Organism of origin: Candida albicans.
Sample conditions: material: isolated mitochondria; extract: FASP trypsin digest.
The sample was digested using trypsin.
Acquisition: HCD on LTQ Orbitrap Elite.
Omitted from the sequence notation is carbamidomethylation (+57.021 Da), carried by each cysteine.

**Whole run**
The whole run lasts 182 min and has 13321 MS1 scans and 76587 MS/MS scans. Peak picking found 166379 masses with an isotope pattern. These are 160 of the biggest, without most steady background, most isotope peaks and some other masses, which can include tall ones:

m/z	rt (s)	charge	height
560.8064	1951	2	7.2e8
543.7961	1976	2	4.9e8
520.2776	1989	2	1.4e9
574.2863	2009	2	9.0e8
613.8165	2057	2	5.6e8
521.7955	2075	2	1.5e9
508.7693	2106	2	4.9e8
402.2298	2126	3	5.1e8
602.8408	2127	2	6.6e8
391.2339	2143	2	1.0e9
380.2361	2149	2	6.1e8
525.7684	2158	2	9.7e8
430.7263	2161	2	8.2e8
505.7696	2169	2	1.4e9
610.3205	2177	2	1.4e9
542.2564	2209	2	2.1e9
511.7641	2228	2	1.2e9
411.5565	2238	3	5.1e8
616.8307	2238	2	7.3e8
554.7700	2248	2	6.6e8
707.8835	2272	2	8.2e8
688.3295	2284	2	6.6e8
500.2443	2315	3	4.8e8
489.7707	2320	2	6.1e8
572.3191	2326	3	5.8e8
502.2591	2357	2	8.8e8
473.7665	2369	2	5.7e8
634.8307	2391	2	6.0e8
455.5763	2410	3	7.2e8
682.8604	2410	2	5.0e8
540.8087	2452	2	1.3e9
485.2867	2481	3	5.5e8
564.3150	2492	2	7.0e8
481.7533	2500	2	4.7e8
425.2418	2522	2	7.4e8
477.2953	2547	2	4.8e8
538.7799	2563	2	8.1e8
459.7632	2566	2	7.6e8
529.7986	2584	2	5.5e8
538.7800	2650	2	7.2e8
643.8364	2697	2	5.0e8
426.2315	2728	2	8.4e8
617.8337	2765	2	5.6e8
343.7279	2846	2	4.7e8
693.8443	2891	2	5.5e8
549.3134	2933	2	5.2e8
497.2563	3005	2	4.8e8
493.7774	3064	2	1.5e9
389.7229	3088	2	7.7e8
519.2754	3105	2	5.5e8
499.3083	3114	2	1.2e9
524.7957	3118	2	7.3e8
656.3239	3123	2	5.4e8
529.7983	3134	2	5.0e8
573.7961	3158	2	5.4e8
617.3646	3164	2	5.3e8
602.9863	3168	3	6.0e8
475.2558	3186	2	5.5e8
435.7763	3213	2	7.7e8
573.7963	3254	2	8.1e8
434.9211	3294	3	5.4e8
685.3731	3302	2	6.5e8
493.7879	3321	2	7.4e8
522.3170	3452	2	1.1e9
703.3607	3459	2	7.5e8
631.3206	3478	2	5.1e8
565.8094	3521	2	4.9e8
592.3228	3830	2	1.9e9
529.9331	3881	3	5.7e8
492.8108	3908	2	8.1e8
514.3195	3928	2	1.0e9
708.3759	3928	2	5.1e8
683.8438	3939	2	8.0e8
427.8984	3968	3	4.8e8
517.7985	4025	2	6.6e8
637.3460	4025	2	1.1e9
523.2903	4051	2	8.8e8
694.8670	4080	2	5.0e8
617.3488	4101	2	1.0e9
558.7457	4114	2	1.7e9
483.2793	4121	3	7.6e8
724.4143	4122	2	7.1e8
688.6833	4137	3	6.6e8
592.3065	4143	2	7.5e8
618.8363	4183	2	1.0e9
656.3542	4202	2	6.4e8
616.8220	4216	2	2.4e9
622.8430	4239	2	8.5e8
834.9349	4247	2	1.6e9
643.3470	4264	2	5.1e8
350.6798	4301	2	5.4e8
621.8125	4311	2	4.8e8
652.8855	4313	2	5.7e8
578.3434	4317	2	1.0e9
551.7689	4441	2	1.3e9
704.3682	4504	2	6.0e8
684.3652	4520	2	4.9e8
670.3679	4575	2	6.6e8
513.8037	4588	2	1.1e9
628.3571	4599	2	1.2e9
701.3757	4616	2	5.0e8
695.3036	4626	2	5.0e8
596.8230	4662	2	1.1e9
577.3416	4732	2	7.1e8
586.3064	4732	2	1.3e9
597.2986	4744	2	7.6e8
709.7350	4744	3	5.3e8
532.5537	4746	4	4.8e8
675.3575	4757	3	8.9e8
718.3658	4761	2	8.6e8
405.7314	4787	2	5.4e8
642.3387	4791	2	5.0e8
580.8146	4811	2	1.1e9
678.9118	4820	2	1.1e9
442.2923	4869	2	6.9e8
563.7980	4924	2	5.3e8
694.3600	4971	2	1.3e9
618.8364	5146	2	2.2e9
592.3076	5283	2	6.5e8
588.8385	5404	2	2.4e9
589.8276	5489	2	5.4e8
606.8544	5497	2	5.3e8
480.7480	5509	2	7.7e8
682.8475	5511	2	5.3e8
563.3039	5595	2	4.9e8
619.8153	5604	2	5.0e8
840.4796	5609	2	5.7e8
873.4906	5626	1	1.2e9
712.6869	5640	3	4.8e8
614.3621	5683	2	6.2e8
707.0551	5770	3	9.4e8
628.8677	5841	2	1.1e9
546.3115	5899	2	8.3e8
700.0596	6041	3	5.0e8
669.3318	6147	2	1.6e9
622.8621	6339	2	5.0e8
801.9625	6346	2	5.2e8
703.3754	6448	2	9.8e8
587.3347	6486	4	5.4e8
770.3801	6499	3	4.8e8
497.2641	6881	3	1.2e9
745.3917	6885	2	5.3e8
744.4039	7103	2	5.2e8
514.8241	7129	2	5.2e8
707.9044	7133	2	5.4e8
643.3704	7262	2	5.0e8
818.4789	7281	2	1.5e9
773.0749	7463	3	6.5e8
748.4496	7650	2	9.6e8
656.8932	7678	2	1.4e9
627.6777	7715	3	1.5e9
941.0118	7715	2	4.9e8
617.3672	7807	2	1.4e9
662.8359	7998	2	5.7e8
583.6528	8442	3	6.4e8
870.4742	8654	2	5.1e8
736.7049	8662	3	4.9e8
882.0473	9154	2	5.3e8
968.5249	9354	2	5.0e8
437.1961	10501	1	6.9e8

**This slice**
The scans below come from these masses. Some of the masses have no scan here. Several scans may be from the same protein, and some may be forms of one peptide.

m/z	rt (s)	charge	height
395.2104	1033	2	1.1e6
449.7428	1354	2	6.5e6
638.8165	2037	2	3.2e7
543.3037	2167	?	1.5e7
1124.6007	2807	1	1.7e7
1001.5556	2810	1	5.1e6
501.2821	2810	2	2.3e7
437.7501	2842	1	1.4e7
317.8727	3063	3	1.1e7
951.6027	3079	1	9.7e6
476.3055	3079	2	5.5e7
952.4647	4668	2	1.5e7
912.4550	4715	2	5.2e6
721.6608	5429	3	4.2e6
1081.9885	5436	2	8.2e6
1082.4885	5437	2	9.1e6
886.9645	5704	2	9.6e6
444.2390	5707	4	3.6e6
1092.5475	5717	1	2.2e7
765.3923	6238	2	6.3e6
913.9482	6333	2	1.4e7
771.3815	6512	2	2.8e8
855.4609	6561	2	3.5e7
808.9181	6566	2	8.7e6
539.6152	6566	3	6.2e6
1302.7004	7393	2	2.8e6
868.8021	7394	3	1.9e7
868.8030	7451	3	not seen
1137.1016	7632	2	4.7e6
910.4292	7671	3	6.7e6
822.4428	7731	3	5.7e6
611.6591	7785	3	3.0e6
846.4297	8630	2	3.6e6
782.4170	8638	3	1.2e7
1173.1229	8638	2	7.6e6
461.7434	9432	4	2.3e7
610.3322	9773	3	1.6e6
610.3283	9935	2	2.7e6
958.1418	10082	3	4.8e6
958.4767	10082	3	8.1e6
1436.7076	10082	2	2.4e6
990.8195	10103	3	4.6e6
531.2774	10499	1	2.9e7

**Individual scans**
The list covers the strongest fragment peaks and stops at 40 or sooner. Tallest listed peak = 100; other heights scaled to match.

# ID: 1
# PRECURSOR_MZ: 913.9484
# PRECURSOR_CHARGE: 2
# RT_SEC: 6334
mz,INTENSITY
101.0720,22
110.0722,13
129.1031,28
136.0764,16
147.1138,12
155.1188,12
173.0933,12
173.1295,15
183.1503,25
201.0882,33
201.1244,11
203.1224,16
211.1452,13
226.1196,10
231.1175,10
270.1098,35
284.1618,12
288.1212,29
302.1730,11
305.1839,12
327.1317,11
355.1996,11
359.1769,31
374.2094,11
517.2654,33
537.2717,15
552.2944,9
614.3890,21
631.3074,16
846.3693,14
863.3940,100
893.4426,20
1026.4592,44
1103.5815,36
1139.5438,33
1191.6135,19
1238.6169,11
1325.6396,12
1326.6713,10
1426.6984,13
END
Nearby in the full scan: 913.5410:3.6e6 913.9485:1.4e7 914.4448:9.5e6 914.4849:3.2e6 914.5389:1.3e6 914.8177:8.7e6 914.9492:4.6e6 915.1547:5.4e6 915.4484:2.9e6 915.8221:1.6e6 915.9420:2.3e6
Matched peaks: 147.1138: y1; 537.2717: y4; 863.3940: y7; 1026.4592: y8; 1139.5438: y9; 1238.6169: y10; 1325.6396: y11; 1426.6984: y12; 201.0882: b2; 288.1212: b3; 129.1031: y1-18; 846.3693: y7-17; 270.1098: b3-18; 173.0933: a2; 173.1295: int(SI-28); 201.1244: int(SI); 284.1618: int(SIT-18); 302.1730: int(SIT); 327.1317: int(PND); 374.2094: int(LYP); 136.0764: imm. Y
Sequence: AESITSVLYPNDNFEK
Posterior probability: 99%
Protein: Alpha-1,4 glucan phosphorylase (GPH1, A0A1D8PQQ3)

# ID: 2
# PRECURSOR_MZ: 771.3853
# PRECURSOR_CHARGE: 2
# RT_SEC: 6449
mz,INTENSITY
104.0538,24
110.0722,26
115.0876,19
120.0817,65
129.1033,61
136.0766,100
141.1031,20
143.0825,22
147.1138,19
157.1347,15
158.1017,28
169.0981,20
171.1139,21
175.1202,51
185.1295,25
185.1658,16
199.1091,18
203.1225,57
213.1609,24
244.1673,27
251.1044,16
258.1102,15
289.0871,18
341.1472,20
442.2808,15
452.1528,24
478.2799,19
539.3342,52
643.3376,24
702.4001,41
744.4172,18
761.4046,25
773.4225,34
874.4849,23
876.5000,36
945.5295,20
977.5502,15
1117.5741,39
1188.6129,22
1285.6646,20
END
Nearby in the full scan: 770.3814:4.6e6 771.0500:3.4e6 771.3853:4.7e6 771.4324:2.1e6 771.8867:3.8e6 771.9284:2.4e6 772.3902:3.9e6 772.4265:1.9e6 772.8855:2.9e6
Matched peaks: 147.1138: y1; 244.1673: y2; 478.2799: y4; 876.5000: y8; 977.5502: y9; 289.0871: b2; 452.1528: b3; 129.1033: y1-18; 104.0538: imm. M; 110.0722: imm. H; 136.0766: imm. Y
Sequence: [+42.0106]-MDYLTPSTLPHPK
Posterior probability: 90%
Protein: Alpha-1,4 glucan phosphorylase (GPH1, A0A1D8PQQ3)

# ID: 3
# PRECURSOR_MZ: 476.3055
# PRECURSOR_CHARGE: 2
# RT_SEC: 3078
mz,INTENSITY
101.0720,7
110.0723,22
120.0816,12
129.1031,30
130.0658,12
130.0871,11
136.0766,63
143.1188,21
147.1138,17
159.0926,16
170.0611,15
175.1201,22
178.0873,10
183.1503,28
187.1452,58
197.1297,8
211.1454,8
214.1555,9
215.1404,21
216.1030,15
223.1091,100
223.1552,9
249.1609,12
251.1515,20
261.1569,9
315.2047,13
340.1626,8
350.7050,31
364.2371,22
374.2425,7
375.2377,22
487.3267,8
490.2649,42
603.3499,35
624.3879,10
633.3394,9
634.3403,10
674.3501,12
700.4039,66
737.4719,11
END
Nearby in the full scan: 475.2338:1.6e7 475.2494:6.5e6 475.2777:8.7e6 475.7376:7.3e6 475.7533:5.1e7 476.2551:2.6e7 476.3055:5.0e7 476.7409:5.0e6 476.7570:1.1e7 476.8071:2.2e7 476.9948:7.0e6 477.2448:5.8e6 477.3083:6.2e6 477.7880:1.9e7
Matched peaks: 147.1138: y1; 261.1569: y2; 374.2425: y3; 487.3267: y4; 624.3879: y5; 737.4719: y6; 215.1404: b2; 129.1031: y1-18; 130.0871: y1-17; 197.1297: b2-18; 187.1452: a2; 364.2371: int(IIH); 110.0723: imm. H
Sequence: TIIHLINK
Posterior probability: 99%
Protein: Alpha-1,4 glucan phosphorylase (GPH1, A0A1D8PQQ3)

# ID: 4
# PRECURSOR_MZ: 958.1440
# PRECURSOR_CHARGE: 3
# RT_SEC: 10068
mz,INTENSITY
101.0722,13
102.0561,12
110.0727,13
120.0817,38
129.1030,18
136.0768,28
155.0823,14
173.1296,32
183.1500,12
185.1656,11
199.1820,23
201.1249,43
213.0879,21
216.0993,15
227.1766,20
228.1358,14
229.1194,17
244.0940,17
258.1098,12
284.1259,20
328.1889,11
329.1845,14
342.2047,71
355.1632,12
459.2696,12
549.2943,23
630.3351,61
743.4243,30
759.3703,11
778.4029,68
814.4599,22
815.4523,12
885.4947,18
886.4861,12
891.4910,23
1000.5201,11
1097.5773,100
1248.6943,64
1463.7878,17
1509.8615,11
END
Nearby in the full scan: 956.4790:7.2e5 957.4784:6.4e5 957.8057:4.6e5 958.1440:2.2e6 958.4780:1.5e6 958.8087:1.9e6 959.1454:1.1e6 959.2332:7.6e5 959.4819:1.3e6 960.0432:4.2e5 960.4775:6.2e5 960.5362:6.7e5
Matched peaks: 459.2696: y5; 630.3351: y7; 743.4243: y8; 814.4599: y9; 885.4947: y10; 1000.5201: y11; 1097.5773: y12; 549.2943: y12^2; 201.1249: b2; 173.1296: a2; 228.1358: int(GGL); 258.1098: int(DAA); 284.1259: int(PDA); 328.1889: int(DVL); 355.1632: int(QEP); 101.0722: imm. Q; 102.0561: imm. E; 120.0817: imm. F
Sequence: SLSDLGFNLEDVLDQEPDAALGNGGLGR
Posterior probability: 90%
Protein: Alpha-1,4 glucan phosphorylase (GPH1, A0A1D8PQQ3)

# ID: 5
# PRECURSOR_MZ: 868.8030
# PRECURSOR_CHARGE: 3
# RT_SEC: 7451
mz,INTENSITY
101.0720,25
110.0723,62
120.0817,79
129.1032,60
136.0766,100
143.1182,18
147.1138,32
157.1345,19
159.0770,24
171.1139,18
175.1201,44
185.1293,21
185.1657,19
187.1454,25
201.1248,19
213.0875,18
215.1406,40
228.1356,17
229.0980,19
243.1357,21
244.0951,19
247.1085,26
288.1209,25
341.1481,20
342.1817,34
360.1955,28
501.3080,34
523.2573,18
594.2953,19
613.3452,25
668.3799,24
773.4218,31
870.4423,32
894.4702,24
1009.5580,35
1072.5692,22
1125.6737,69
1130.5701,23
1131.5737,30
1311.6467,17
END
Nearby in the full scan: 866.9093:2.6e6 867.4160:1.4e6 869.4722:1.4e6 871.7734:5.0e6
Matched peaks: 175.1201: y1; 1125.6737: y10; 1009.5580: y18^2; 341.1481: int(PDQ); 101.0720: imm. Q; 110.0723: imm. H; 120.0817: imm. F
Sequence: FPDQVAIQLNDTHPTLAVVELQR
Posterior probability: 60%
Protein: Alpha-1,4 glucan phosphorylase (GPH1, A0A1D8PQQ3), if the peptide is right

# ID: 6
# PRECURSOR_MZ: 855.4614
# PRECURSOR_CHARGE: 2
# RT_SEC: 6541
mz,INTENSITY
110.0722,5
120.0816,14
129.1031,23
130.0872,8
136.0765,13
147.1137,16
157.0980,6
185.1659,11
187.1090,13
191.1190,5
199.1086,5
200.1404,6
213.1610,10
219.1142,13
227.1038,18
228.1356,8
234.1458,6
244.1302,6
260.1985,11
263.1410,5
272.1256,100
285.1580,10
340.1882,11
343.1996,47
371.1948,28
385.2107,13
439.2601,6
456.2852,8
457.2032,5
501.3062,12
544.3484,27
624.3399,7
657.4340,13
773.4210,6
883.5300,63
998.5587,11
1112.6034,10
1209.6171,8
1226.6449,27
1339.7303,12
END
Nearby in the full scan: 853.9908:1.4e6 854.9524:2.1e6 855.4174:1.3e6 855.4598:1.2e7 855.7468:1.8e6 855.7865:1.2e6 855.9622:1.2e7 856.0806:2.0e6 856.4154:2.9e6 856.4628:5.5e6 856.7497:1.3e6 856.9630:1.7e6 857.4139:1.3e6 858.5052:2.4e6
Matched peaks: 147.1137: y1; 260.1985: y2; 544.3484: y5; 657.4340: y6; 883.5300: y8; 998.5587: y9; 1112.6034: y10; 1226.6449: y11; 1339.7303: y12; 157.0980: b2; 272.1256: b3; 371.1948: b4; 130.0872: y1-17; 1209.6171: y11-17; 129.1031: a2; 244.1302: a3; 343.1996: a4; 185.1659: int(VI-28); 199.1086: int(PE-28); 200.1404: int(IN-28); 213.1610: int(VI); 227.1038: int(PE); 228.1356: int(IN); 285.1580: int(IGN); 340.1882: int(PEI); 385.2107: int(GDVI); 457.2032: int(INND); 624.3399: int(PEIGNL)
Sequence: VGDVINNDPEIGNLLK
Posterior probability: 99%
Protein: Alpha-1,4 glucan phosphorylase (GPH1, A0A1D8PQQ3)

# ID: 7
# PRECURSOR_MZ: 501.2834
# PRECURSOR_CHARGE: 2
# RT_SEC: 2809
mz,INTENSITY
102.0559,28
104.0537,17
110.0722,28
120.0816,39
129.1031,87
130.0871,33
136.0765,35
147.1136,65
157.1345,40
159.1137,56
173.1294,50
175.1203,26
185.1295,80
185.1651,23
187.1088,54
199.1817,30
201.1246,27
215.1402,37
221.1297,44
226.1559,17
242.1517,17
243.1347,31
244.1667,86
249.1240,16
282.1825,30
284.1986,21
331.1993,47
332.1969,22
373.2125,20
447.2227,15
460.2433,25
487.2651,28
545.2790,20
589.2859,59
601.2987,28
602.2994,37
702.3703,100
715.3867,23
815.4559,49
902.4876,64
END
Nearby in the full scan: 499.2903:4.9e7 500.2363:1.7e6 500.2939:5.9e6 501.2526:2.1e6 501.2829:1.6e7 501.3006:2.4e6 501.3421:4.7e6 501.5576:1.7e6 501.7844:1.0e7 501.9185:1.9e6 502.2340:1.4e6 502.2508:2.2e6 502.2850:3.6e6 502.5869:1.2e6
Matched peaks: 147.1136: y1; 244.1667: y2; 331.1993: y3; 460.2433: y4; 589.2859: y5; 702.3703: y6; 815.4559: y7; 902.4876: y8; 187.1088: b2; 129.1031: y1-18; 130.0871: y1-17; 226.1559: y2-18; 282.1825: b3-18; 159.1137: a2; 173.1294: int(SI-28); 201.1246: int(SI); 215.1402: int(IE-28); 243.1347: int(IE); 102.0559: imm. E
Sequence: VSIIEESPK
Posterior probability: 99%
Protein: Alpha-1,4 glucan phosphorylase (GPH1, A0A1D8PQQ3)

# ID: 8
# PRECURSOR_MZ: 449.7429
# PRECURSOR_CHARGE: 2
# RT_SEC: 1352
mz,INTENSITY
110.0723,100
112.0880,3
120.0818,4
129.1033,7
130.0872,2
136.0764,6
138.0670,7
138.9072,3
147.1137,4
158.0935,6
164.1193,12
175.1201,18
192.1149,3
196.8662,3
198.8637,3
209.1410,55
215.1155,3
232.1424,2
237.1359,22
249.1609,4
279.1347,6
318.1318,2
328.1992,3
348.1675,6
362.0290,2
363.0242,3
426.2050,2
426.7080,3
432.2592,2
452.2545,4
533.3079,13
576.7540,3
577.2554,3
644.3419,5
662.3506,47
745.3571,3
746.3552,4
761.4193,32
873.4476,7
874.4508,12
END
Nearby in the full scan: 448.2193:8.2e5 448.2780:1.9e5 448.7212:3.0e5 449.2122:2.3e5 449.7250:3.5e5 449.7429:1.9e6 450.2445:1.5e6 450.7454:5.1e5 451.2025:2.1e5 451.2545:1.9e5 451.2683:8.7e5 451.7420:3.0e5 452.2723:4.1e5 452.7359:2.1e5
Matched peaks: 175.1201: y1; 232.1424: y2; 432.2592: y4; 533.3079: y5; 662.3506: y6; 761.4193: y7; 237.1359: b2; 158.0935: y1-17; 215.1155: y2-17; 328.1992: y3-17; 644.3419: y6-18; 348.1675: b3-18; 209.1410: a2; 318.1318: int(ETS); 110.0723: imm. H; 112.0880: imm. R-17
Sequence: HVETSLGR
Posterior probability: 99%
Protein: Alpha-1,4 glucan phosphorylase (GPH1, A0A1D8PQQ3)

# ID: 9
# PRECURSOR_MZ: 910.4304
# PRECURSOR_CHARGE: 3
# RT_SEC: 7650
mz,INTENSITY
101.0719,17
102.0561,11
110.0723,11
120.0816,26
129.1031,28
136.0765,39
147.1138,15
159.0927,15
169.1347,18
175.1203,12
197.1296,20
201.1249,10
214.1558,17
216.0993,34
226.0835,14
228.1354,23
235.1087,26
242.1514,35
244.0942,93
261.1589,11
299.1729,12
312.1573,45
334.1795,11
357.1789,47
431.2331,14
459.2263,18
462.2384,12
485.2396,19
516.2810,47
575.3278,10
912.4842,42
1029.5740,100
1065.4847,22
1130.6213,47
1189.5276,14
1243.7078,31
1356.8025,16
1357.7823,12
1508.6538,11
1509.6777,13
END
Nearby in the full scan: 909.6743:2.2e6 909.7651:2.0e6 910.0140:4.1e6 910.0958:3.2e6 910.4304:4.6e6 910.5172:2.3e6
Matched peaks: 147.1138: y1; 516.2810: y5; 1189.5276: y10; 1065.4847: y18^2; 244.0942: b2; 357.1789: b3; 485.2396: b4; 129.1031: y1-18; 226.0835: b2-18; 216.0993: a2; 312.1573: int(PVD); 459.2263: int(PVDF); 101.0719: imm. Q; 102.0561: imm. E; 110.0723: imm. H; 120.0816: imm. F; 136.0765: imm. Y
Sequence: NEIQIPVDFYGYVYEEHDPNTGK picked at isotope +2
Posterior probability: 90%
Protein: Alpha-1,4 glucan phosphorylase (GPH1, A0A1D8PQQ3)

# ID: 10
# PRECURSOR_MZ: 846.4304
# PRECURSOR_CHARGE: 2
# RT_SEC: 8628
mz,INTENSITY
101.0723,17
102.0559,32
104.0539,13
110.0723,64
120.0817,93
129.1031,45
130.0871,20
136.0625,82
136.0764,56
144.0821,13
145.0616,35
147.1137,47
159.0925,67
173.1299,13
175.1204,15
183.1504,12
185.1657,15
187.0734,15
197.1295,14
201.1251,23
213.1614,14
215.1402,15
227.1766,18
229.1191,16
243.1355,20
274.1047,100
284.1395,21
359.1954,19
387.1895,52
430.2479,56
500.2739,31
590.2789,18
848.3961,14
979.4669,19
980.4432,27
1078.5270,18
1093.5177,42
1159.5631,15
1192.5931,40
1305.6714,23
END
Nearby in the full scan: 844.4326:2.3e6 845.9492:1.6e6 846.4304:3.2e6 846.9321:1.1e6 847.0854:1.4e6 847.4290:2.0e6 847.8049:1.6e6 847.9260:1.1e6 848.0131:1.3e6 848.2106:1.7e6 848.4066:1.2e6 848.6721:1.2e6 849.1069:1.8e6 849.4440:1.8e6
Matched peaks: 147.1137: y1; 430.2479: y3; 590.2789: y4; 980.4432: y7; 1093.5177: y8; 1192.5931: y9; 1305.6714: y10; 145.0616: b2; 274.1047: b3; 387.1895: b4; 500.2739: b5; 129.1031: y1-18; 130.0871: y1-17; 359.1954: a4; 185.1657: int(LV-28); 187.0734: int(GE); 201.1251: int(LD-28); 213.1614: int(LV); 215.1402: int(EI-28); 227.1766: int(IL); 229.1191: int(LD); 243.1355: int(EI); 284.1395: int(PW); 101.0723: imm. Q; 102.0559: imm. E; 120.0817: imm. F; 159.0925: imm. W
Sequence: SGEILVLDQFCPWK
Posterior probability: 99%
Protein: Uncharacterized protein (CAALFM_C101910WA, A0A1D8PCL4)

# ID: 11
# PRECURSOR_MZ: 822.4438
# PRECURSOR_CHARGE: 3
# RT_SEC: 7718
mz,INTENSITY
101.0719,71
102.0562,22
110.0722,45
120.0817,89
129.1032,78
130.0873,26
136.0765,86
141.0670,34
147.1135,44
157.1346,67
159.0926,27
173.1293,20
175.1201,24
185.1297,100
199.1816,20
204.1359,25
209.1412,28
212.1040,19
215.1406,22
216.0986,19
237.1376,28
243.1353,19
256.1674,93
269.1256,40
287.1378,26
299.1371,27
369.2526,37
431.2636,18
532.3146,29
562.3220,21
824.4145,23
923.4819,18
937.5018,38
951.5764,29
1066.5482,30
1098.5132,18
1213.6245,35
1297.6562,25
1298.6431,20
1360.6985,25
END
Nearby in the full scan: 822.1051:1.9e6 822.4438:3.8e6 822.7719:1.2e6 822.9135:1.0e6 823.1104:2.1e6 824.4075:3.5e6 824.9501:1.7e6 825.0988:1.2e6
Matched peaks: 147.1135: y1; 204.1359: y2; 431.2636: y4; 532.3146: y5; 923.4819: y8; 1297.6562: y11; 185.1297: b2; 256.1674: b3; 369.2526: b4; 129.1032: y1-18; 130.0873: y1-17; 157.1346: a2; 102.0562: imm. E; 136.0765: imm. Y
Sequence: LAALIAEKLEDPNYDYLTNLGK picked at isotope +1
Posterior probability: 90%
Protein: Alpha-1,4 glucan phosphorylase (GPH1, A0A1D8PQQ3)

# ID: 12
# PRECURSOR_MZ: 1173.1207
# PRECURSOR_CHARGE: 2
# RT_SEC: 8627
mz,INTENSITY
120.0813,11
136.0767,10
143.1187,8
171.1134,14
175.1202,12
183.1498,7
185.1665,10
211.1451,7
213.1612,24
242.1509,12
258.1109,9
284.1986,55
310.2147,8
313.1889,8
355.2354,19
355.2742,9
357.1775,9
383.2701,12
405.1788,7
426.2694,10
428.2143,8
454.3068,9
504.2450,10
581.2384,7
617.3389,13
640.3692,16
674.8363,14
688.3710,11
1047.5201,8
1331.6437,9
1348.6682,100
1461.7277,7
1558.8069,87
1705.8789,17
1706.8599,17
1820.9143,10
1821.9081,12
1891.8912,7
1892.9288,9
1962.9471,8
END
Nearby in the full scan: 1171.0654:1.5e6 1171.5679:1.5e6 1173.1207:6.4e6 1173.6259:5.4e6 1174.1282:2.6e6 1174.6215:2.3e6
Matched peaks: 175.1202: y1; 617.3389: y5; 1047.5201: y9; 1348.6682: y12; 674.8363: y12^2; 1558.8069: y14; 1705.8789: y15; 1820.9143: y16; 213.1612: b2; 284.1986: b3; 383.2701: b4; 454.3068: b5; 640.3692: b7; 1331.6437: y12-17; 185.1665: a2; 355.2742: a4; 143.1187: int(AV-28); 171.1134: int(AV); 183.1498: int(PI-28); 211.1451: int(PI); 242.1509: int(AVA); 258.1109: int(AAD); 313.1889: int(AVAA); 355.2354: int(LAVA); 357.1775: int(VAAD); 405.1788: int(AADF); 120.0813: imm. F; 1821.9081: y16+i
Sequence: VLAVAADFPIPGFNTTNTNNLR
Posterior probability: 99%
Protein: Alpha-1,4 glucan phosphorylase (GPH1, A0A1D8PQQ3)

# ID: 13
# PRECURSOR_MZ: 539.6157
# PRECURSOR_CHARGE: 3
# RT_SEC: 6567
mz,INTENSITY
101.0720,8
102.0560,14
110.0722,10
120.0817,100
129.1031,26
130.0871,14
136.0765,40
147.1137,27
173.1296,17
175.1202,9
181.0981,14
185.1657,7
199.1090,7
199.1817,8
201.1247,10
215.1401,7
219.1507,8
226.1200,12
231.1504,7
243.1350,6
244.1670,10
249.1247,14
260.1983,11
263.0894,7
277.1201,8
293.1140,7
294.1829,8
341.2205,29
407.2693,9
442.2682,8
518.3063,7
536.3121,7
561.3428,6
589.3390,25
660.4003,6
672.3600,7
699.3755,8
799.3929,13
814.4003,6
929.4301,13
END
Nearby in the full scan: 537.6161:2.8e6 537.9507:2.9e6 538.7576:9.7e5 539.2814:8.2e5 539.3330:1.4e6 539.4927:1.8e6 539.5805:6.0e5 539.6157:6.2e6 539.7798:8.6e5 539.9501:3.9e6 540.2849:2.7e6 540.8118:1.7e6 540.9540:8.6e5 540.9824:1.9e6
Matched peaks: 147.1137: y1; 260.1983: y2; 407.2693: y3; 536.3121: y4; 699.3755: y5; 814.4003: y6; 929.4301: y7; 442.2682: b4; 589.3390: b5; 129.1031: y1-18; 130.0871: y1-17; 561.3428: a5; 215.1401: int(LE-28); 243.1350: int(LE); 249.1247: int(EF-28); 277.1201: int(EF); 293.1140: int(YE); 102.0560: imm. E; 120.0817: imm. F; 136.0765: imm. Y
Sequence: KLEAFVDDYEFLK
Posterior probability: 99%
Protein: Alpha-1,4 glucan phosphorylase (GPH1, A0A1D8PQQ3)

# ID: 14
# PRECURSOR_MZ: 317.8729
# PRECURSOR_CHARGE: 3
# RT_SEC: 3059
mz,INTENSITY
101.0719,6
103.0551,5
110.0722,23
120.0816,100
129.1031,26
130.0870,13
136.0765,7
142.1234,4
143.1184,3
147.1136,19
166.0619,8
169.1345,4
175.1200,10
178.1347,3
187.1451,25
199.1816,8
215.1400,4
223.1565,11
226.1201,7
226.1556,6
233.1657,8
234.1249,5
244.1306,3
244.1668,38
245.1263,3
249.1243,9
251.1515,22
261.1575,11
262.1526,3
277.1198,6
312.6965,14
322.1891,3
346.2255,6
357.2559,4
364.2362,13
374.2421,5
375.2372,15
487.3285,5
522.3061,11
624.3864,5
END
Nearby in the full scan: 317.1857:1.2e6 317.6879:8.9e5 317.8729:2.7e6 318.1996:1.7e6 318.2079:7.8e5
The same neutral mass as scan 3, at another charge and at about the same time. Recurring here: that scan's b2, y1, y2, y3, y4 and y5.
Matched peaks: 147.1136: y1; 261.1575: y2; 374.2421: y3; 487.3285: y4; 244.1668: y4^2; 624.3864: y5; 312.6965: y5^2; 215.1400: b2; 129.1031: y1-18; 130.0870: y1-17; 244.1306: y2-17; 187.1451: a2; 364.2362: int(IIH); 110.0722: imm. H
Sequence: TIIHLINK
Posterior probability: 99%
Protein: Alpha-1,4 glucan phosphorylase (GPH1, A0A1D8PQQ3)

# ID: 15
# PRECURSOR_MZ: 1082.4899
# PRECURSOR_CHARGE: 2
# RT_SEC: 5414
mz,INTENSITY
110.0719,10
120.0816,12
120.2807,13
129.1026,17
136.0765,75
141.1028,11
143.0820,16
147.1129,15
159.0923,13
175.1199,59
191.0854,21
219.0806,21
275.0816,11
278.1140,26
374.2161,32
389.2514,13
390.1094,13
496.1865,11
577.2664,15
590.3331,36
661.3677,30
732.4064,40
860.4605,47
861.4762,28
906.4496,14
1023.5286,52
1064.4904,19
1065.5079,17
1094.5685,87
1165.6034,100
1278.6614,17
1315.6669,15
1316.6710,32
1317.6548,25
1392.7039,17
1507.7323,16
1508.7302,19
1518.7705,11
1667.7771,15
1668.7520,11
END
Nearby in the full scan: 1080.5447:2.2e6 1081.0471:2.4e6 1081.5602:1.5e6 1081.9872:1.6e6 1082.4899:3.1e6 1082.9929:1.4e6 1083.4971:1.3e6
Matched peaks: 175.1199: y1; 389.2514: y3; 590.3331: y5; 661.3677: y6; 732.4064: y7; 860.4605: y8; 1023.5286: y9; 1094.5685: y10; 1165.6034: y11; 1278.6614: y12; 1392.7039: y13; 1507.7323: y14; 1667.7771: y15; 219.0806: b2; 496.1865: b4; 191.0854: a2; 143.0820: int(AA); 275.0816: int(NC); 278.1140: int(YN); 390.1094: int(NCD); 136.0765: imm. Y; 1508.7302: y14+i
Sequence: SMYNCDNLAAYQAASNTIR picked at isotope +1
Posterior probability: 98%
Protein: Alpha-1,4 glucan phosphorylase (GPH1, A0A1D8PQQ3)

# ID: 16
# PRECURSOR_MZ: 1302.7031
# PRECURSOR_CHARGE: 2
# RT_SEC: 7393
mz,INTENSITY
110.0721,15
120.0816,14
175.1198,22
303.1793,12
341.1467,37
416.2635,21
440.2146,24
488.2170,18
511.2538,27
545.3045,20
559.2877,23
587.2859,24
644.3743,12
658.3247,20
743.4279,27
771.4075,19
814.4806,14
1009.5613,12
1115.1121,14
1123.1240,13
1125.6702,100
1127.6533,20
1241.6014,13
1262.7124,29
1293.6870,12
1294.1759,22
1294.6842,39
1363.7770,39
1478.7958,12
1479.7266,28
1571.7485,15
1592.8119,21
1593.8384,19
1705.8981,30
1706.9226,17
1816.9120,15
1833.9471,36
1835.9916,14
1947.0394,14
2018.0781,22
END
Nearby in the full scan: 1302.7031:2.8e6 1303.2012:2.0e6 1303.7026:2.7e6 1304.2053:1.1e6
Matched peaks: 175.1198: y1; 303.1793: y2; 416.2635: y3; 545.3045: y4; 644.3743: y5; 743.4279: y6; 814.4806: y7; 1125.6702: y10; 1262.7124: y11; 1363.7770: y12; 1478.7958: y13; 1592.8119: y14; 1705.8981: y15; 1947.0394: y17; 2018.0781: y18; 1009.5613: y18^2; 1123.1240: y20^2; 488.2170: b4; 587.2859: b5; 658.3247: b6; 771.4075: b7; 1241.6014: b11; 1479.7266: b13; 559.2877: a5; 1293.6870: prec-18^2; 1294.1759: prec-17^2; 341.1467: int(PDQ); 440.2146: int(PDQV); 511.2538: int(PDQVA); 110.0721: imm. H; 120.0816: imm. F; 1294.6842: prec-17^2+i
Sequence: FPDQVAIQLNDTHPTLAVVELQR
Posterior probability: 99%
Protein: Alpha-1,4 glucan phosphorylase (GPH1, A0A1D8PQQ3)

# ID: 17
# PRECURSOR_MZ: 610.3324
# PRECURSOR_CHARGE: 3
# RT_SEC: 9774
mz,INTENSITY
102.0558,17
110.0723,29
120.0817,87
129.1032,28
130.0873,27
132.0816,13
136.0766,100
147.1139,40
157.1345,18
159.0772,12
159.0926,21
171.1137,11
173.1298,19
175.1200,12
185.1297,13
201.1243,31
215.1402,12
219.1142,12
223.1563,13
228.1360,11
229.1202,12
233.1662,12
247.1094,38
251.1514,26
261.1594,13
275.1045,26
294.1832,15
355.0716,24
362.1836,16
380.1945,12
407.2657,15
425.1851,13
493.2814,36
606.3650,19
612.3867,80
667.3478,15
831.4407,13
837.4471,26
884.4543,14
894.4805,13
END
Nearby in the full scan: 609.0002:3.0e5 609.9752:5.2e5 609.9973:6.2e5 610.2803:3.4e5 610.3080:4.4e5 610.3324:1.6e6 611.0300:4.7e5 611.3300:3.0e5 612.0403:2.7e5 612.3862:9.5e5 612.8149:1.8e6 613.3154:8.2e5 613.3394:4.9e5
Matched peaks: 147.1139: y1; 407.2657: y3; 831.4407: y6; 251.1514: b2; 380.1945: b3; 493.2814: b4; 606.3650: b5; 884.4543: b7; 129.1032: y1-18; 130.0873: y1-17; 837.4471: y13-17^2; 362.1836: b3-18; 223.1563: a2; 201.1243: int(DI-28); 228.1360: int(IN); 229.1202: int(DI); 233.1662: int(FL-28); 261.1594: int(FL); 425.1851: int(NYF); 102.0558: imm. E; 110.0723: imm. H; 120.0817: imm. F; 136.0766: imm. Y
Sequence: HLEIIYDINYFFLK picked at isotope +1
Posterior probability: 99%
Protein: Alpha-1,4 glucan phosphorylase (GPH1, A0A1D8PQQ3)

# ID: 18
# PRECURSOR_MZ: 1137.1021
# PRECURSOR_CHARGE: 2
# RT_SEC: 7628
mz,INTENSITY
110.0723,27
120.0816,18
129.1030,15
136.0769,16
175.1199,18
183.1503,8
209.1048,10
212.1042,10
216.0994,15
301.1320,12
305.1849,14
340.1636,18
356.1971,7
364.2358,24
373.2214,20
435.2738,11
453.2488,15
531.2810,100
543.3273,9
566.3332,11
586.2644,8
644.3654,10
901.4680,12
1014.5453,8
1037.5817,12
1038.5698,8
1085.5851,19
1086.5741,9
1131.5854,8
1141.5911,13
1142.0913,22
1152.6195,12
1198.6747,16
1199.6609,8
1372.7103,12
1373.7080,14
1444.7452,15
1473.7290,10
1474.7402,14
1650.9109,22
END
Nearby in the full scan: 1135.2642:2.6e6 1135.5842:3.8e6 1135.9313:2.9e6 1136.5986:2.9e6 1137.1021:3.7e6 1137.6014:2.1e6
Matched peaks: 305.1849: y3; 531.2810: y5; 644.3654: y6; 901.4680: y9; 1014.5453: y10; 1085.5851: y11; 1198.6747: y12; 1650.9109: y16; 216.0994: b2; 129.1030: y1-18; 340.1636: int(PNQ); 356.1971: int(NQI); 453.2488: int(PNQI); 566.3332: int(PNQII); 120.0816: imm. F
Sequence: TNTGFTPNQIIALDAAIPESAK picked at isotope +1
Posterior probability: 90%
Protein: Alpha-1,4 glucan phosphorylase (GPH1, A0A1D8PQQ3)

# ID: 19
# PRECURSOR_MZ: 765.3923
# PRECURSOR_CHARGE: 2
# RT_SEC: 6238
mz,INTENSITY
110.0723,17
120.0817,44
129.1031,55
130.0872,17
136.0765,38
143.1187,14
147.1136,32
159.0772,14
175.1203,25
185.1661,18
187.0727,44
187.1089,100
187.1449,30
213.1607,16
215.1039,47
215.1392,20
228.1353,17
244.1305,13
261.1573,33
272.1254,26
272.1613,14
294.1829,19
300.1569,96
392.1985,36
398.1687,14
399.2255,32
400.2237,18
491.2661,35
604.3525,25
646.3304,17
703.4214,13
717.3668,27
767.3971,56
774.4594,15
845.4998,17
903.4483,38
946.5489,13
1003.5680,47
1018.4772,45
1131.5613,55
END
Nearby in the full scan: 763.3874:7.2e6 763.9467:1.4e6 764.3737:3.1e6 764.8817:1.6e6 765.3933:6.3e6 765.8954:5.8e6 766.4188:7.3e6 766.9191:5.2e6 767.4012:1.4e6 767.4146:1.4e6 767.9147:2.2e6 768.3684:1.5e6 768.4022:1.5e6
Matched peaks: 175.1203: y1; 646.3304: y5; 717.3668: y6; 903.4483: y7; 1018.4772: y8; 1131.5613: y9; 187.0727: b2; 300.1569: b3; 399.2255: b4; 159.0772: a2; 272.1613: a3
Sequence: DALVIDWANTQQR
Posterior probability: 99%
Protein: Alpha-1,4 glucan phosphorylase (GPH1, A0A1D8PQQ3)

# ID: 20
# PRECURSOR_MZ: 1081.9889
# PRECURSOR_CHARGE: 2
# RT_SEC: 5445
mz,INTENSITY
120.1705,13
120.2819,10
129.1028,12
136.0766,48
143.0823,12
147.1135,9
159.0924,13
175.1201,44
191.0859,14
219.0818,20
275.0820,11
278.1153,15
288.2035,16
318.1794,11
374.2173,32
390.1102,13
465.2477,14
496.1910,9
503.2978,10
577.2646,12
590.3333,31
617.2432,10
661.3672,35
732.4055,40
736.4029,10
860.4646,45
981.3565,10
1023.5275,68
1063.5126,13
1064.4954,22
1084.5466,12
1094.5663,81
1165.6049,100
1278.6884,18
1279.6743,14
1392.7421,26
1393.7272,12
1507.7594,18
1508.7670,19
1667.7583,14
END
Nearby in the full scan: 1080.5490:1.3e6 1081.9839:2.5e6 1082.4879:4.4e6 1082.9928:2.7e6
Matched peaks: 175.1201: y1; 288.2035: y2; 503.2978: y4; 590.3333: y5; 661.3672: y6; 732.4055: y7; 860.4646: y8; 1023.5275: y9; 1094.5663: y10; 1165.6049: y11; 1278.6884: y12; 1392.7421: y13; 1507.7594: y14; 219.0818: b2; 496.1910: b4; 981.3565: b8-17; 191.0859: a2; 143.0823: int(AA); 275.0820: int(NC); 278.1153: int(YN); 390.1102: int(NCD); 136.0766: imm. Y; 1508.7670: y14+i
Sequence: SMYNCDNLAAYQAASNTIR
Posterior probability: 99%
Protein: Alpha-1,4 glucan phosphorylase (GPH1, A0A1D8PQQ3)

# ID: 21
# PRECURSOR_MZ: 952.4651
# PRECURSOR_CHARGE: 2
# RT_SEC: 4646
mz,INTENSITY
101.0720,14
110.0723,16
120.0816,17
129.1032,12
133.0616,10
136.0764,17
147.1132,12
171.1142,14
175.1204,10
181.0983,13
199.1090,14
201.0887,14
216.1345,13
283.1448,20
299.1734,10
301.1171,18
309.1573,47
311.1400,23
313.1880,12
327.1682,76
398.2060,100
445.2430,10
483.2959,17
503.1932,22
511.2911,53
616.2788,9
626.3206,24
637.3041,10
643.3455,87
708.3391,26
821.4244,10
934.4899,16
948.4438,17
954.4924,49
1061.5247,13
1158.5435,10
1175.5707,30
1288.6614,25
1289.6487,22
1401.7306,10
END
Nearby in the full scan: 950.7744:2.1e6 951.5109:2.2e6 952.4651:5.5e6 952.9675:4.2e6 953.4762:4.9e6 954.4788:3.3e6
Matched peaks: 147.1132: y1; 948.4438: y8; 1061.5247: y9; 1175.5707: y10; 1288.6614: y11; 1401.7306: y12; 503.1932: b5; 616.2788: b6; 129.1032: y1-18; 1158.5435: y10-17; 101.0720: imm. Q
Sequence: AMDNALINLNSEQNTQK
Posterior probability: 90%
Protein: Alpha-1,4 glucan phosphorylase (GPH1, A0A1D8PQQ3)

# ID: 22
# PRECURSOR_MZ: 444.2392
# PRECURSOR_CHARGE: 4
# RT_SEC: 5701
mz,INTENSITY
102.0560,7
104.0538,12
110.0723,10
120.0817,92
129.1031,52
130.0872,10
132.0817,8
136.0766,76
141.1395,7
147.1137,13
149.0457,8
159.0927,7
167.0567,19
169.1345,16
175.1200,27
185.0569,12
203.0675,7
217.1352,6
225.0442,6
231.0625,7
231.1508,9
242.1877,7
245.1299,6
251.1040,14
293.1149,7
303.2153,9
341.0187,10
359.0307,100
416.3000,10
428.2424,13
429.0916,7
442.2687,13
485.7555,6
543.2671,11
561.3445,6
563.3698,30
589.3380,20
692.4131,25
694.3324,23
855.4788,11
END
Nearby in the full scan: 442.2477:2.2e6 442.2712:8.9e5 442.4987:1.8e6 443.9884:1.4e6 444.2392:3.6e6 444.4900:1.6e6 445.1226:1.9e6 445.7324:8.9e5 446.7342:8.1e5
Matched peaks: 175.1200: y1; 303.2153: y2; 416.3000: y3; 563.3698: y4; 692.4131: y5; 855.4788: y6; 428.2424: y6^2; 485.7555: y7^2; 543.2671: y8^2; 242.1877: b2; 442.2687: b4; 589.3380: b5; 561.3445: a5; 203.0675: int(DD-28); 231.0625: int(DD); 293.1149: int(YE); 102.0560: imm. E; 120.0817: imm. F; 136.0766: imm. Y
Sequence: KLEAFVDDYEFLKR picked at isotope +1
Posterior probability: 99%
Protein: Alpha-1,4 glucan phosphorylase (GPH1, A0A1D8PQQ3)

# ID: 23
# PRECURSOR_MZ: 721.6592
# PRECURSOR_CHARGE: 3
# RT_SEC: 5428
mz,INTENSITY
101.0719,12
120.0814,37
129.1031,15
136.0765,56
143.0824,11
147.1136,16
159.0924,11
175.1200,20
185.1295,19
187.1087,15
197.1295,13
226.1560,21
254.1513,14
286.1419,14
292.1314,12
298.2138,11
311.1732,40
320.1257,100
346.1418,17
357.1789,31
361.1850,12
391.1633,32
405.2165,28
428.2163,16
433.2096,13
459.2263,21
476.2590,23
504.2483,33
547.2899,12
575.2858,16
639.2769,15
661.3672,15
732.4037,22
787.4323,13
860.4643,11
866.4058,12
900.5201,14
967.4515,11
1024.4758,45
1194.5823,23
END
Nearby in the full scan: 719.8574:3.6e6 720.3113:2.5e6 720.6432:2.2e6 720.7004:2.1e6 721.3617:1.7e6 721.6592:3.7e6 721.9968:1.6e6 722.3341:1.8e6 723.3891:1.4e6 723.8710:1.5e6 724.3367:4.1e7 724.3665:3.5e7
The same neutral mass as scan 20, in a different charge state and at about the same time. Shared peaks include scan 20's y1, y6, y7 and y8.
Matched peaks: 175.1200: y1; 661.3672: y6; 732.4037: y7; 860.4643: y8; 101.0719: imm. Q; 136.0765: imm. Y
Sequence: SMYNCDNLAAYQAASNTIR
Posterior probability: 60%
Protein: Alpha-1,4 glucan phosphorylase (GPH1, A0A1D8PQQ3), if the peptide is right

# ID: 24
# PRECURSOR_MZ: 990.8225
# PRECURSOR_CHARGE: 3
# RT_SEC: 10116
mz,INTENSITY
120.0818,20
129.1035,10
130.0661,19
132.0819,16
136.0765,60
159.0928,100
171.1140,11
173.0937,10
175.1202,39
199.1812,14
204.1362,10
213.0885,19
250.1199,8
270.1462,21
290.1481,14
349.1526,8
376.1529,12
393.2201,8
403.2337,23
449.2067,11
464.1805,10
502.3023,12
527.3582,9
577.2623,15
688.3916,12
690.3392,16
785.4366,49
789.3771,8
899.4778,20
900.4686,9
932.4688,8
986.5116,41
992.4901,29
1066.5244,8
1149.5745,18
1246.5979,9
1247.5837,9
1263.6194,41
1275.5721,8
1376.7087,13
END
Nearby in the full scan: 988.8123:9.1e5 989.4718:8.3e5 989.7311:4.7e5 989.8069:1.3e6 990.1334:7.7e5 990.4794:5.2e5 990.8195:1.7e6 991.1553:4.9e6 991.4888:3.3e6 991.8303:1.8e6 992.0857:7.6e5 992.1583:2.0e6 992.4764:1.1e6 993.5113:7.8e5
Matched peaks: 175.1202: y1; 290.1481: y2; 403.2337: y3; 502.3023: y4; 785.4366: y6; 393.2201: y6^2; 899.4778: y7; 986.5116: y8; 1149.5745: y9; 1263.6194: y10; 1376.7087: y11; 932.4688: b8; 1246.5979: y10-17; 199.1812: a2; 213.0885: int(PD); 349.1526: int(GYQ); 376.1529: int(PDY); 449.2067: int(IDGY); 464.1805: int(DGYQ); 136.0765: imm. Y; 159.0928: imm. W
Sequence: IIDGYQIETPDYWLNYSNPWVIDR
Posterior probability: 99%
Protein: Alpha-1,4 glucan phosphorylase (GPH1, A0A1D8PQQ3)

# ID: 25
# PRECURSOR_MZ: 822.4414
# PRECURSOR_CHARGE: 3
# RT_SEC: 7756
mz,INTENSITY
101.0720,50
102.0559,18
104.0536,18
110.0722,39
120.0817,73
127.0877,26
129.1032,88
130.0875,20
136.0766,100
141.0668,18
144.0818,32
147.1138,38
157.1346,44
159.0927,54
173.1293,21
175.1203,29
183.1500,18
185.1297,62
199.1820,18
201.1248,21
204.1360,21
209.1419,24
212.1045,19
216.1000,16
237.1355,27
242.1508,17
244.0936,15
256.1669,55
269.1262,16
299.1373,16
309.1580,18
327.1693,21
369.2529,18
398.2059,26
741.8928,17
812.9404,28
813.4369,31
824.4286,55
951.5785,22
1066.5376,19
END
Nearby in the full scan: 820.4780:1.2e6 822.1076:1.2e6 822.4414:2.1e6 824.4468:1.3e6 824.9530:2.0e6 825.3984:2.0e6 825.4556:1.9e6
Matched peaks: 147.1138: y1; 204.1360: y2; 185.1297: b2; 256.1669: b3; 369.2529: b4; 129.1032: y1-18; 130.0875: y1-17; 157.1346: a2; 102.0559: imm. E; 136.0766: imm. Y
Sequence: LAALIAEKLEDPNYDYLTNLGK picked at isotope +1
Posterior probability: 55%
Protein: Alpha-1,4 glucan phosphorylase (GPH1, A0A1D8PQQ3), if the peptide is right

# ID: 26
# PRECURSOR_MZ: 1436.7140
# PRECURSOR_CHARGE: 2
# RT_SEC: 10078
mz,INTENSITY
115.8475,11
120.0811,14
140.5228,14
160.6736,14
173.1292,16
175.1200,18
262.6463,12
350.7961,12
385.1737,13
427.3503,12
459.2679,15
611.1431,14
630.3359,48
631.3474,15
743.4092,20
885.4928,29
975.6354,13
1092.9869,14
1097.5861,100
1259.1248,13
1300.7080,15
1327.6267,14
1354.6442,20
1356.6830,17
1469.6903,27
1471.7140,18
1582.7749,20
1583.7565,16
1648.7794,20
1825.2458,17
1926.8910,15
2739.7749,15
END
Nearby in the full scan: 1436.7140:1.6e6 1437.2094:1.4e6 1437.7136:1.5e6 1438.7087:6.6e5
Same neutral mass as scan 4, at another charge and at about the same time. The peaks in common include that scan's y5, y7, y8, y10 and y12.
Matched peaks: 175.1200: y1; 459.2679: y5; 630.3359: y7; 743.4092: y8; 885.4928: y10; 1097.5861: y12; 1354.6442: y14; 1469.6903: y15; 1582.7749: y16; 1327.6267: y26-18^2; 385.1737: b4-18; 173.1292: a2; 120.0811: imm. F
Sequence: SLSDLGFNLEDVLDQEPDAALGNGGLGR
Posterior probability: 90%
Protein: Alpha-1,4 glucan phosphorylase (GPH1, A0A1D8PQQ3)

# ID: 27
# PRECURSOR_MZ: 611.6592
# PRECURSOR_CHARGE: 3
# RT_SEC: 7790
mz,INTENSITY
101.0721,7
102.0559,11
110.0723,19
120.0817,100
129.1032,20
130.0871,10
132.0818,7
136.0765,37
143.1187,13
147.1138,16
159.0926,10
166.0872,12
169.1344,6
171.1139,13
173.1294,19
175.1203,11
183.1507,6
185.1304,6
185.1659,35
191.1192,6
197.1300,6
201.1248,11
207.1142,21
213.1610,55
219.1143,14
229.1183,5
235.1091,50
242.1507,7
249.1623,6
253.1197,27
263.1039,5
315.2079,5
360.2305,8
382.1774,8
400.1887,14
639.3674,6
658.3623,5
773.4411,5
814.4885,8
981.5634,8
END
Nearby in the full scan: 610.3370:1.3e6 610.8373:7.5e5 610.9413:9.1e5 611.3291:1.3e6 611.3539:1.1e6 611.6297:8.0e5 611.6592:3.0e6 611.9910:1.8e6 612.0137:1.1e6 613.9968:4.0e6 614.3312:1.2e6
Matched peaks: 175.1203: y1; 639.3674: y5; 981.5634: y9; 101.0721: a1; 242.1507: int(VAA); 110.0723: imm. H; 120.0817: imm. F; 136.0765: imm. Y; 159.0926: imm. W
Sequence: QQYFWVAASLHDIVR
Posterior probability: 60%
Protein: Alpha-1,4 glucan phosphorylase (GPH1, A0A1D8PQQ3), if the peptide is right

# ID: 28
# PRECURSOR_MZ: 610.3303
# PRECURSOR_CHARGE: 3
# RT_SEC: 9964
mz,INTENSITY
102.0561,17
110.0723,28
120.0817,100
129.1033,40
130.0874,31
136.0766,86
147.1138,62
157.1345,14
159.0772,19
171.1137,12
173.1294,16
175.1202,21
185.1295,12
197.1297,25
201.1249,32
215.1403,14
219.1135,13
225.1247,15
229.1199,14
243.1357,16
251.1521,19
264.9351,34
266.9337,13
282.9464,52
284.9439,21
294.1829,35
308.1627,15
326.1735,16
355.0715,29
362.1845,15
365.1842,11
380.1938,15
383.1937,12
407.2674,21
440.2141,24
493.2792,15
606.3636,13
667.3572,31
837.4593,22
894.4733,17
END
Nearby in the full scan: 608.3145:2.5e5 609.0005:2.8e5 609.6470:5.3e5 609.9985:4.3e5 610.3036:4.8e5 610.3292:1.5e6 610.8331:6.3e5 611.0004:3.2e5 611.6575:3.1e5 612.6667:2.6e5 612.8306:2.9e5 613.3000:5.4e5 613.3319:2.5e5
Matched peaks: 147.1138: y1; 407.2674: y3; 251.1521: b2; 380.1938: b3; 493.2792: b4; 606.3636: b5; 129.1033: y1-18; 130.0874: y1-17; 362.1845: b3-18; 201.1249: int(DI-28); 215.1403: int(LE-28); 225.1247: int(LE-18); 229.1199: int(DI); 243.1357: int(LE); 102.0561: imm. E; 110.0723: imm. H; 120.0817: imm. F; 136.0766: imm. Y
Sequence: HLEIIYDINYFFLK picked at isotope +1
Posterior probability: 80%
Protein: Alpha-1,4 glucan phosphorylase (GPH1, A0A1D8PQQ3), if the peptide is right

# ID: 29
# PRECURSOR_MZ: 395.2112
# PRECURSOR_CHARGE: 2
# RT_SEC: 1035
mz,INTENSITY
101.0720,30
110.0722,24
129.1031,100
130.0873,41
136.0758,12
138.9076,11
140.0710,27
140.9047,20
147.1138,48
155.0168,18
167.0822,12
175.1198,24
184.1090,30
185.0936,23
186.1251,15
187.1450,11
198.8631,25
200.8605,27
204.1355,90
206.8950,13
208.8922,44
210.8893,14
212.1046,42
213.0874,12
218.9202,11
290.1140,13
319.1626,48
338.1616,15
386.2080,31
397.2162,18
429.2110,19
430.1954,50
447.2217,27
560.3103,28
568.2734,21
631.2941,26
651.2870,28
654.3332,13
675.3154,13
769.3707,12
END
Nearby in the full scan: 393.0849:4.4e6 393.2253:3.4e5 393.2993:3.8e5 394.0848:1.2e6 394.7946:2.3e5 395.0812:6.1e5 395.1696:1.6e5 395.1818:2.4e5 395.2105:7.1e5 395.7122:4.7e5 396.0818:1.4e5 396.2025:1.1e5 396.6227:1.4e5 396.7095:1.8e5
Matched peaks: 147.1138: y1; 204.1355: y2; 319.1626: y3; 447.2217: y4; 560.3103: y5; 129.1031: y1-18; 130.0873: y1-17; 186.1251: y2-18; 429.2110: y4-18; 430.1954: y4-17; 212.1046: b2-18; 213.0874: b2-17; 568.2734: b5-18; 101.0720: a1; 386.2080: prec-18^2
Sequence: QTIQDGK
Posterior probability: 99%
Protein: Alpha-1,4 glucan phosphorylase (GPH1, A0A1D8PQQ3)

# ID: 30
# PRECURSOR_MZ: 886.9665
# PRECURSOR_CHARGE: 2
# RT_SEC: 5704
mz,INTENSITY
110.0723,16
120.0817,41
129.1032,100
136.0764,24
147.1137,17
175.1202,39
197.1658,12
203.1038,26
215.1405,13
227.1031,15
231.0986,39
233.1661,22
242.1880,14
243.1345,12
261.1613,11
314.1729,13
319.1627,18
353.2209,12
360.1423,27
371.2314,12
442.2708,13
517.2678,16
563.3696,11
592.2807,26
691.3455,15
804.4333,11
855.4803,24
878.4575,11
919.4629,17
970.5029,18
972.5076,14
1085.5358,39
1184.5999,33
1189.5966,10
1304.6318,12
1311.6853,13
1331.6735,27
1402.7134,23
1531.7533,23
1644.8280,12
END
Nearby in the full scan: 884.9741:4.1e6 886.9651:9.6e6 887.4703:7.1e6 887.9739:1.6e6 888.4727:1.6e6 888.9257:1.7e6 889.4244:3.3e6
Compared with scan 13, this peptide measures about 156.09 Da heavier. Shared peaks include that scan's b4. Shifted by that mass: that scan's y3 to 563.3696 (y4 here), y5 to 855.4803 (y6 here), y6 to 970.5029 (y7 here), y7 to 1085.5358 (y8 here).
Matched peaks: 175.1202: y1; 563.3696: y4; 855.4803: y6; 970.5029: y7; 1085.5358: y8; 1184.5999: y9; 1331.6735: y10; 1402.7134: y11; 1531.7533: y12; 1644.8280: y13; 242.1880: b2; 371.2314: b3; 442.2708: b4; 353.2209: b3-18; 878.4575: prec-17^2; 215.1405: int(LE-28); 233.1661: int(FL-28); 243.1345: int(LE); 261.1613: int(FL); 314.1729: int(LEA); 120.0817: imm. F; 136.0764: imm. Y
Sequence: KLEAFVDDYEFLKR
Posterior probability: 99%
Protein: Alpha-1,4 glucan phosphorylase (GPH1, A0A1D8PQQ3)

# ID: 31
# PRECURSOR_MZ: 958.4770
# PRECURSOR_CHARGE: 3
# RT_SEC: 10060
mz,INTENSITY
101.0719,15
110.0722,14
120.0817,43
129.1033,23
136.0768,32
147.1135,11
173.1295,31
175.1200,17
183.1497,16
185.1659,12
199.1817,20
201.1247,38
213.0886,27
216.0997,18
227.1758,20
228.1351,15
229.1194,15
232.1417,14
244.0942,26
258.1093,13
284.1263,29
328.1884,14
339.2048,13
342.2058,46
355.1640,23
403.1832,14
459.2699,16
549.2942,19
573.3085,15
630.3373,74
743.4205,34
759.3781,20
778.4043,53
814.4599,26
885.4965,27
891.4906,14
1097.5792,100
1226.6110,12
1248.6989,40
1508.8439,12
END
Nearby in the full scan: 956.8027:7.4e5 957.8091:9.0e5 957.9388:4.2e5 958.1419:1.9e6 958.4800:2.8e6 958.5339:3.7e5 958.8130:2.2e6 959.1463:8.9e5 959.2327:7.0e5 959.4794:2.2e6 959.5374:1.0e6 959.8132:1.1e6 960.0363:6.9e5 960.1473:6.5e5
Matched peaks: 175.1200: y1; 232.1417: y2; 459.2699: y5; 573.3085: y6; 630.3373: y7; 743.4205: y8; 814.4599: y9; 885.4965: y10; 1097.5792: y12; 549.2942: y12^2; 1226.6110: y13; 201.1247: b2; 403.1832: b4; 173.1295: a2; 213.0886: int(PD); 216.0997: int(DQ-28); 228.1351: int(NL); 229.1194: int(DL); 244.0942: int(DQ); 258.1093: int(QE); 284.1263: int(PDA); 328.1884: int(DVL); 355.1640: int(QEP); 101.0719: imm. Q; 120.0817: imm. F
Sequence: SLSDLGFNLEDVLDQEPDAALGNGGLGR picked at isotope +1
Posterior probability: 90%
Protein: Alpha-1,4 glucan phosphorylase (GPH1, A0A1D8PQQ3)

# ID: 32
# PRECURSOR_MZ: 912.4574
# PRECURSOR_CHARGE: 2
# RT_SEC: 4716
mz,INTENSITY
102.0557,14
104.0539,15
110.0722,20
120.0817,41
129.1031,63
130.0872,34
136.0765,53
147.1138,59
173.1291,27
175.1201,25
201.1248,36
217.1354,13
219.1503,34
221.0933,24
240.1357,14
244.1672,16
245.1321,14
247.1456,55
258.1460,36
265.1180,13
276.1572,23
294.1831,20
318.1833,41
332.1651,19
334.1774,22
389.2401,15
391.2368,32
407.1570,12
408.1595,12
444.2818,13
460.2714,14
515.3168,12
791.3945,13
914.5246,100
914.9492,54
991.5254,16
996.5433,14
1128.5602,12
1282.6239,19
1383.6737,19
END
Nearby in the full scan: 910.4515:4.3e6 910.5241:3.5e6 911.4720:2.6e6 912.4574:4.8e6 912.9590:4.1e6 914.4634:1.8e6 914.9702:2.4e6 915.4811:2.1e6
Matched peaks: 147.1138: y1; 276.1572: y2; 389.2401: y3; 460.2714: y4; 791.3945: y7; 991.5254: y9; 1128.5602: y10; 247.1456: b2; 318.1833: b3; 129.1031: y1-18; 130.0872: y1-17; 258.1460: y2-18; 219.1503: a2; 173.1291: int(TV-28); 201.1248: int(TV); 265.1180: int(YT); 332.1651: int(TVM); 102.0557: imm. E; 104.0539: imm. M; 110.0722: imm. H; 120.0817: imm. F; 136.0765: imm. Y
Sequence: VFAYTNHTVMAEALEK
Posterior probability: 99%
Protein: Alpha-1,4 glucan phosphorylase (GPH1, A0A1D8PQQ3)

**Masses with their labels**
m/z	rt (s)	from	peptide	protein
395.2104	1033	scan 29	QTIQDGK	GPH1
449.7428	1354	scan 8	HVETSLGR	GPH1
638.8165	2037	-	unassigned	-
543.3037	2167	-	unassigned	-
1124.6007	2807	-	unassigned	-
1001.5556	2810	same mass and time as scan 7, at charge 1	VSIIEESPK	GPH1
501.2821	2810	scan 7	VSIIEESPK	GPH1
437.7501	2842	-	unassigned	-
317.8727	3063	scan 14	TIIHLINK	GPH1
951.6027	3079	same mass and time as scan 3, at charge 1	TIIHLINK	GPH1
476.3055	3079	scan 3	TIIHLINK	GPH1
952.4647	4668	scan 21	AMDNALINLNSEQNTQK	GPH1
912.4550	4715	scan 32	VFAYTNHTVMAEALEK	GPH1
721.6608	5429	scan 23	SMYNCDNLAAYQAASNTIR (uncertain)	GPH1, if the peptide is right
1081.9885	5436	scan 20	SMYNCDNLAAYQAASNTIR	GPH1
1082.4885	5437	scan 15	SMYNCDNLAAYQAASNTIR picked at isotope +1	GPH1
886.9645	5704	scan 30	KLEAFVDDYEFLKR	GPH1
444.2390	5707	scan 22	KLEAFVDDYEFLKR picked at isotope +1	GPH1
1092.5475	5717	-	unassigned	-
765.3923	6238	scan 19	DALVIDWANTQQR	GPH1
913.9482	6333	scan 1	AESITSVLYPNDNFEK	GPH1
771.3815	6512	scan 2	[+42.0106]-MDYLTPSTLPHPK	GPH1
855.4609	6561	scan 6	VGDVINNDPEIGNLLK	GPH1
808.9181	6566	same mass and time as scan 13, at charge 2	KLEAFVDDYEFLK	GPH1
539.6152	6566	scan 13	KLEAFVDDYEFLK	GPH1
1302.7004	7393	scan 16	FPDQVAIQLNDTHPTLAVVELQR	GPH1
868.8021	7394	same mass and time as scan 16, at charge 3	FPDQVAIQLNDTHPTLAVVELQR	GPH1
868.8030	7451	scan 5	FPDQVAIQLNDTHPTLAVVELQR (uncertain)	GPH1, if the peptide is right
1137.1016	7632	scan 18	TNTGFTPNQIIALDAAIPESAK picked at isotope +1	GPH1
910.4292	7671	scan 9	NEIQIPVDFYGYVYEEHDPNTGK picked at isotope +2	GPH1
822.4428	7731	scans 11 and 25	LAALIAEKLEDPNYDYLTNLGK picked at isotope +1	GPH1
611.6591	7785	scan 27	QQYFWVAASLHDIVR (uncertain)	GPH1, if the peptide is right
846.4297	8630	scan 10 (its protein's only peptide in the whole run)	SGEILVLDQFCPWK	Uncharacterized protein (A0A1D8PCL4) (rests on one peptide)
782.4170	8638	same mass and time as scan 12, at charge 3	VLAVAADFPIPGFNTTNTNNLR	GPH1
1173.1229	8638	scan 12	VLAVAADFPIPGFNTTNTNNLR	GPH1
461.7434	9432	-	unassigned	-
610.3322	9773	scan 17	HLEIIYDINYFFLK picked at isotope +1	GPH1
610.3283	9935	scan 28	HLEIIYDINYFFLK picked at isotope +1 (uncertain)	GPH1, if the peptide is right
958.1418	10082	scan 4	SLSDLGFNLEDVLDQEPDAALGNGGLGR	GPH1
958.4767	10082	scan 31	SLSDLGFNLEDVLDQEPDAALGNGGLGR picked at isotope +1	GPH1
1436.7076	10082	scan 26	SLSDLGFNLEDVLDQEPDAALGNGGLGR	GPH1
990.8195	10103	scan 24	IIDGYQIETPDYWLNYSNPWVIDR	GPH1
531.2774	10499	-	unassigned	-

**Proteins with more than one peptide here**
- Scans 1, 2, 3, 4, 6, 7, 8, 9, 11, 12, 13, 14, 15, 16, 17, 18, 19, 20, 21, 22, 24, 26, 29, 30, 31 and 32: 21 peptides of Alpha-1,4 glucan phosphorylase (GPH1, A0A1D8PQQ3). These scans cover residues 3-15, 19-40, 83-129, 143-187, 219-265, 276-297, 327-342, 377-399, 419-434, 447-460, 476-484, 547-568, 571-584 and 679-702 of its 900 residues. Scans 5, 23, 25, 27 and 28 may belong here too.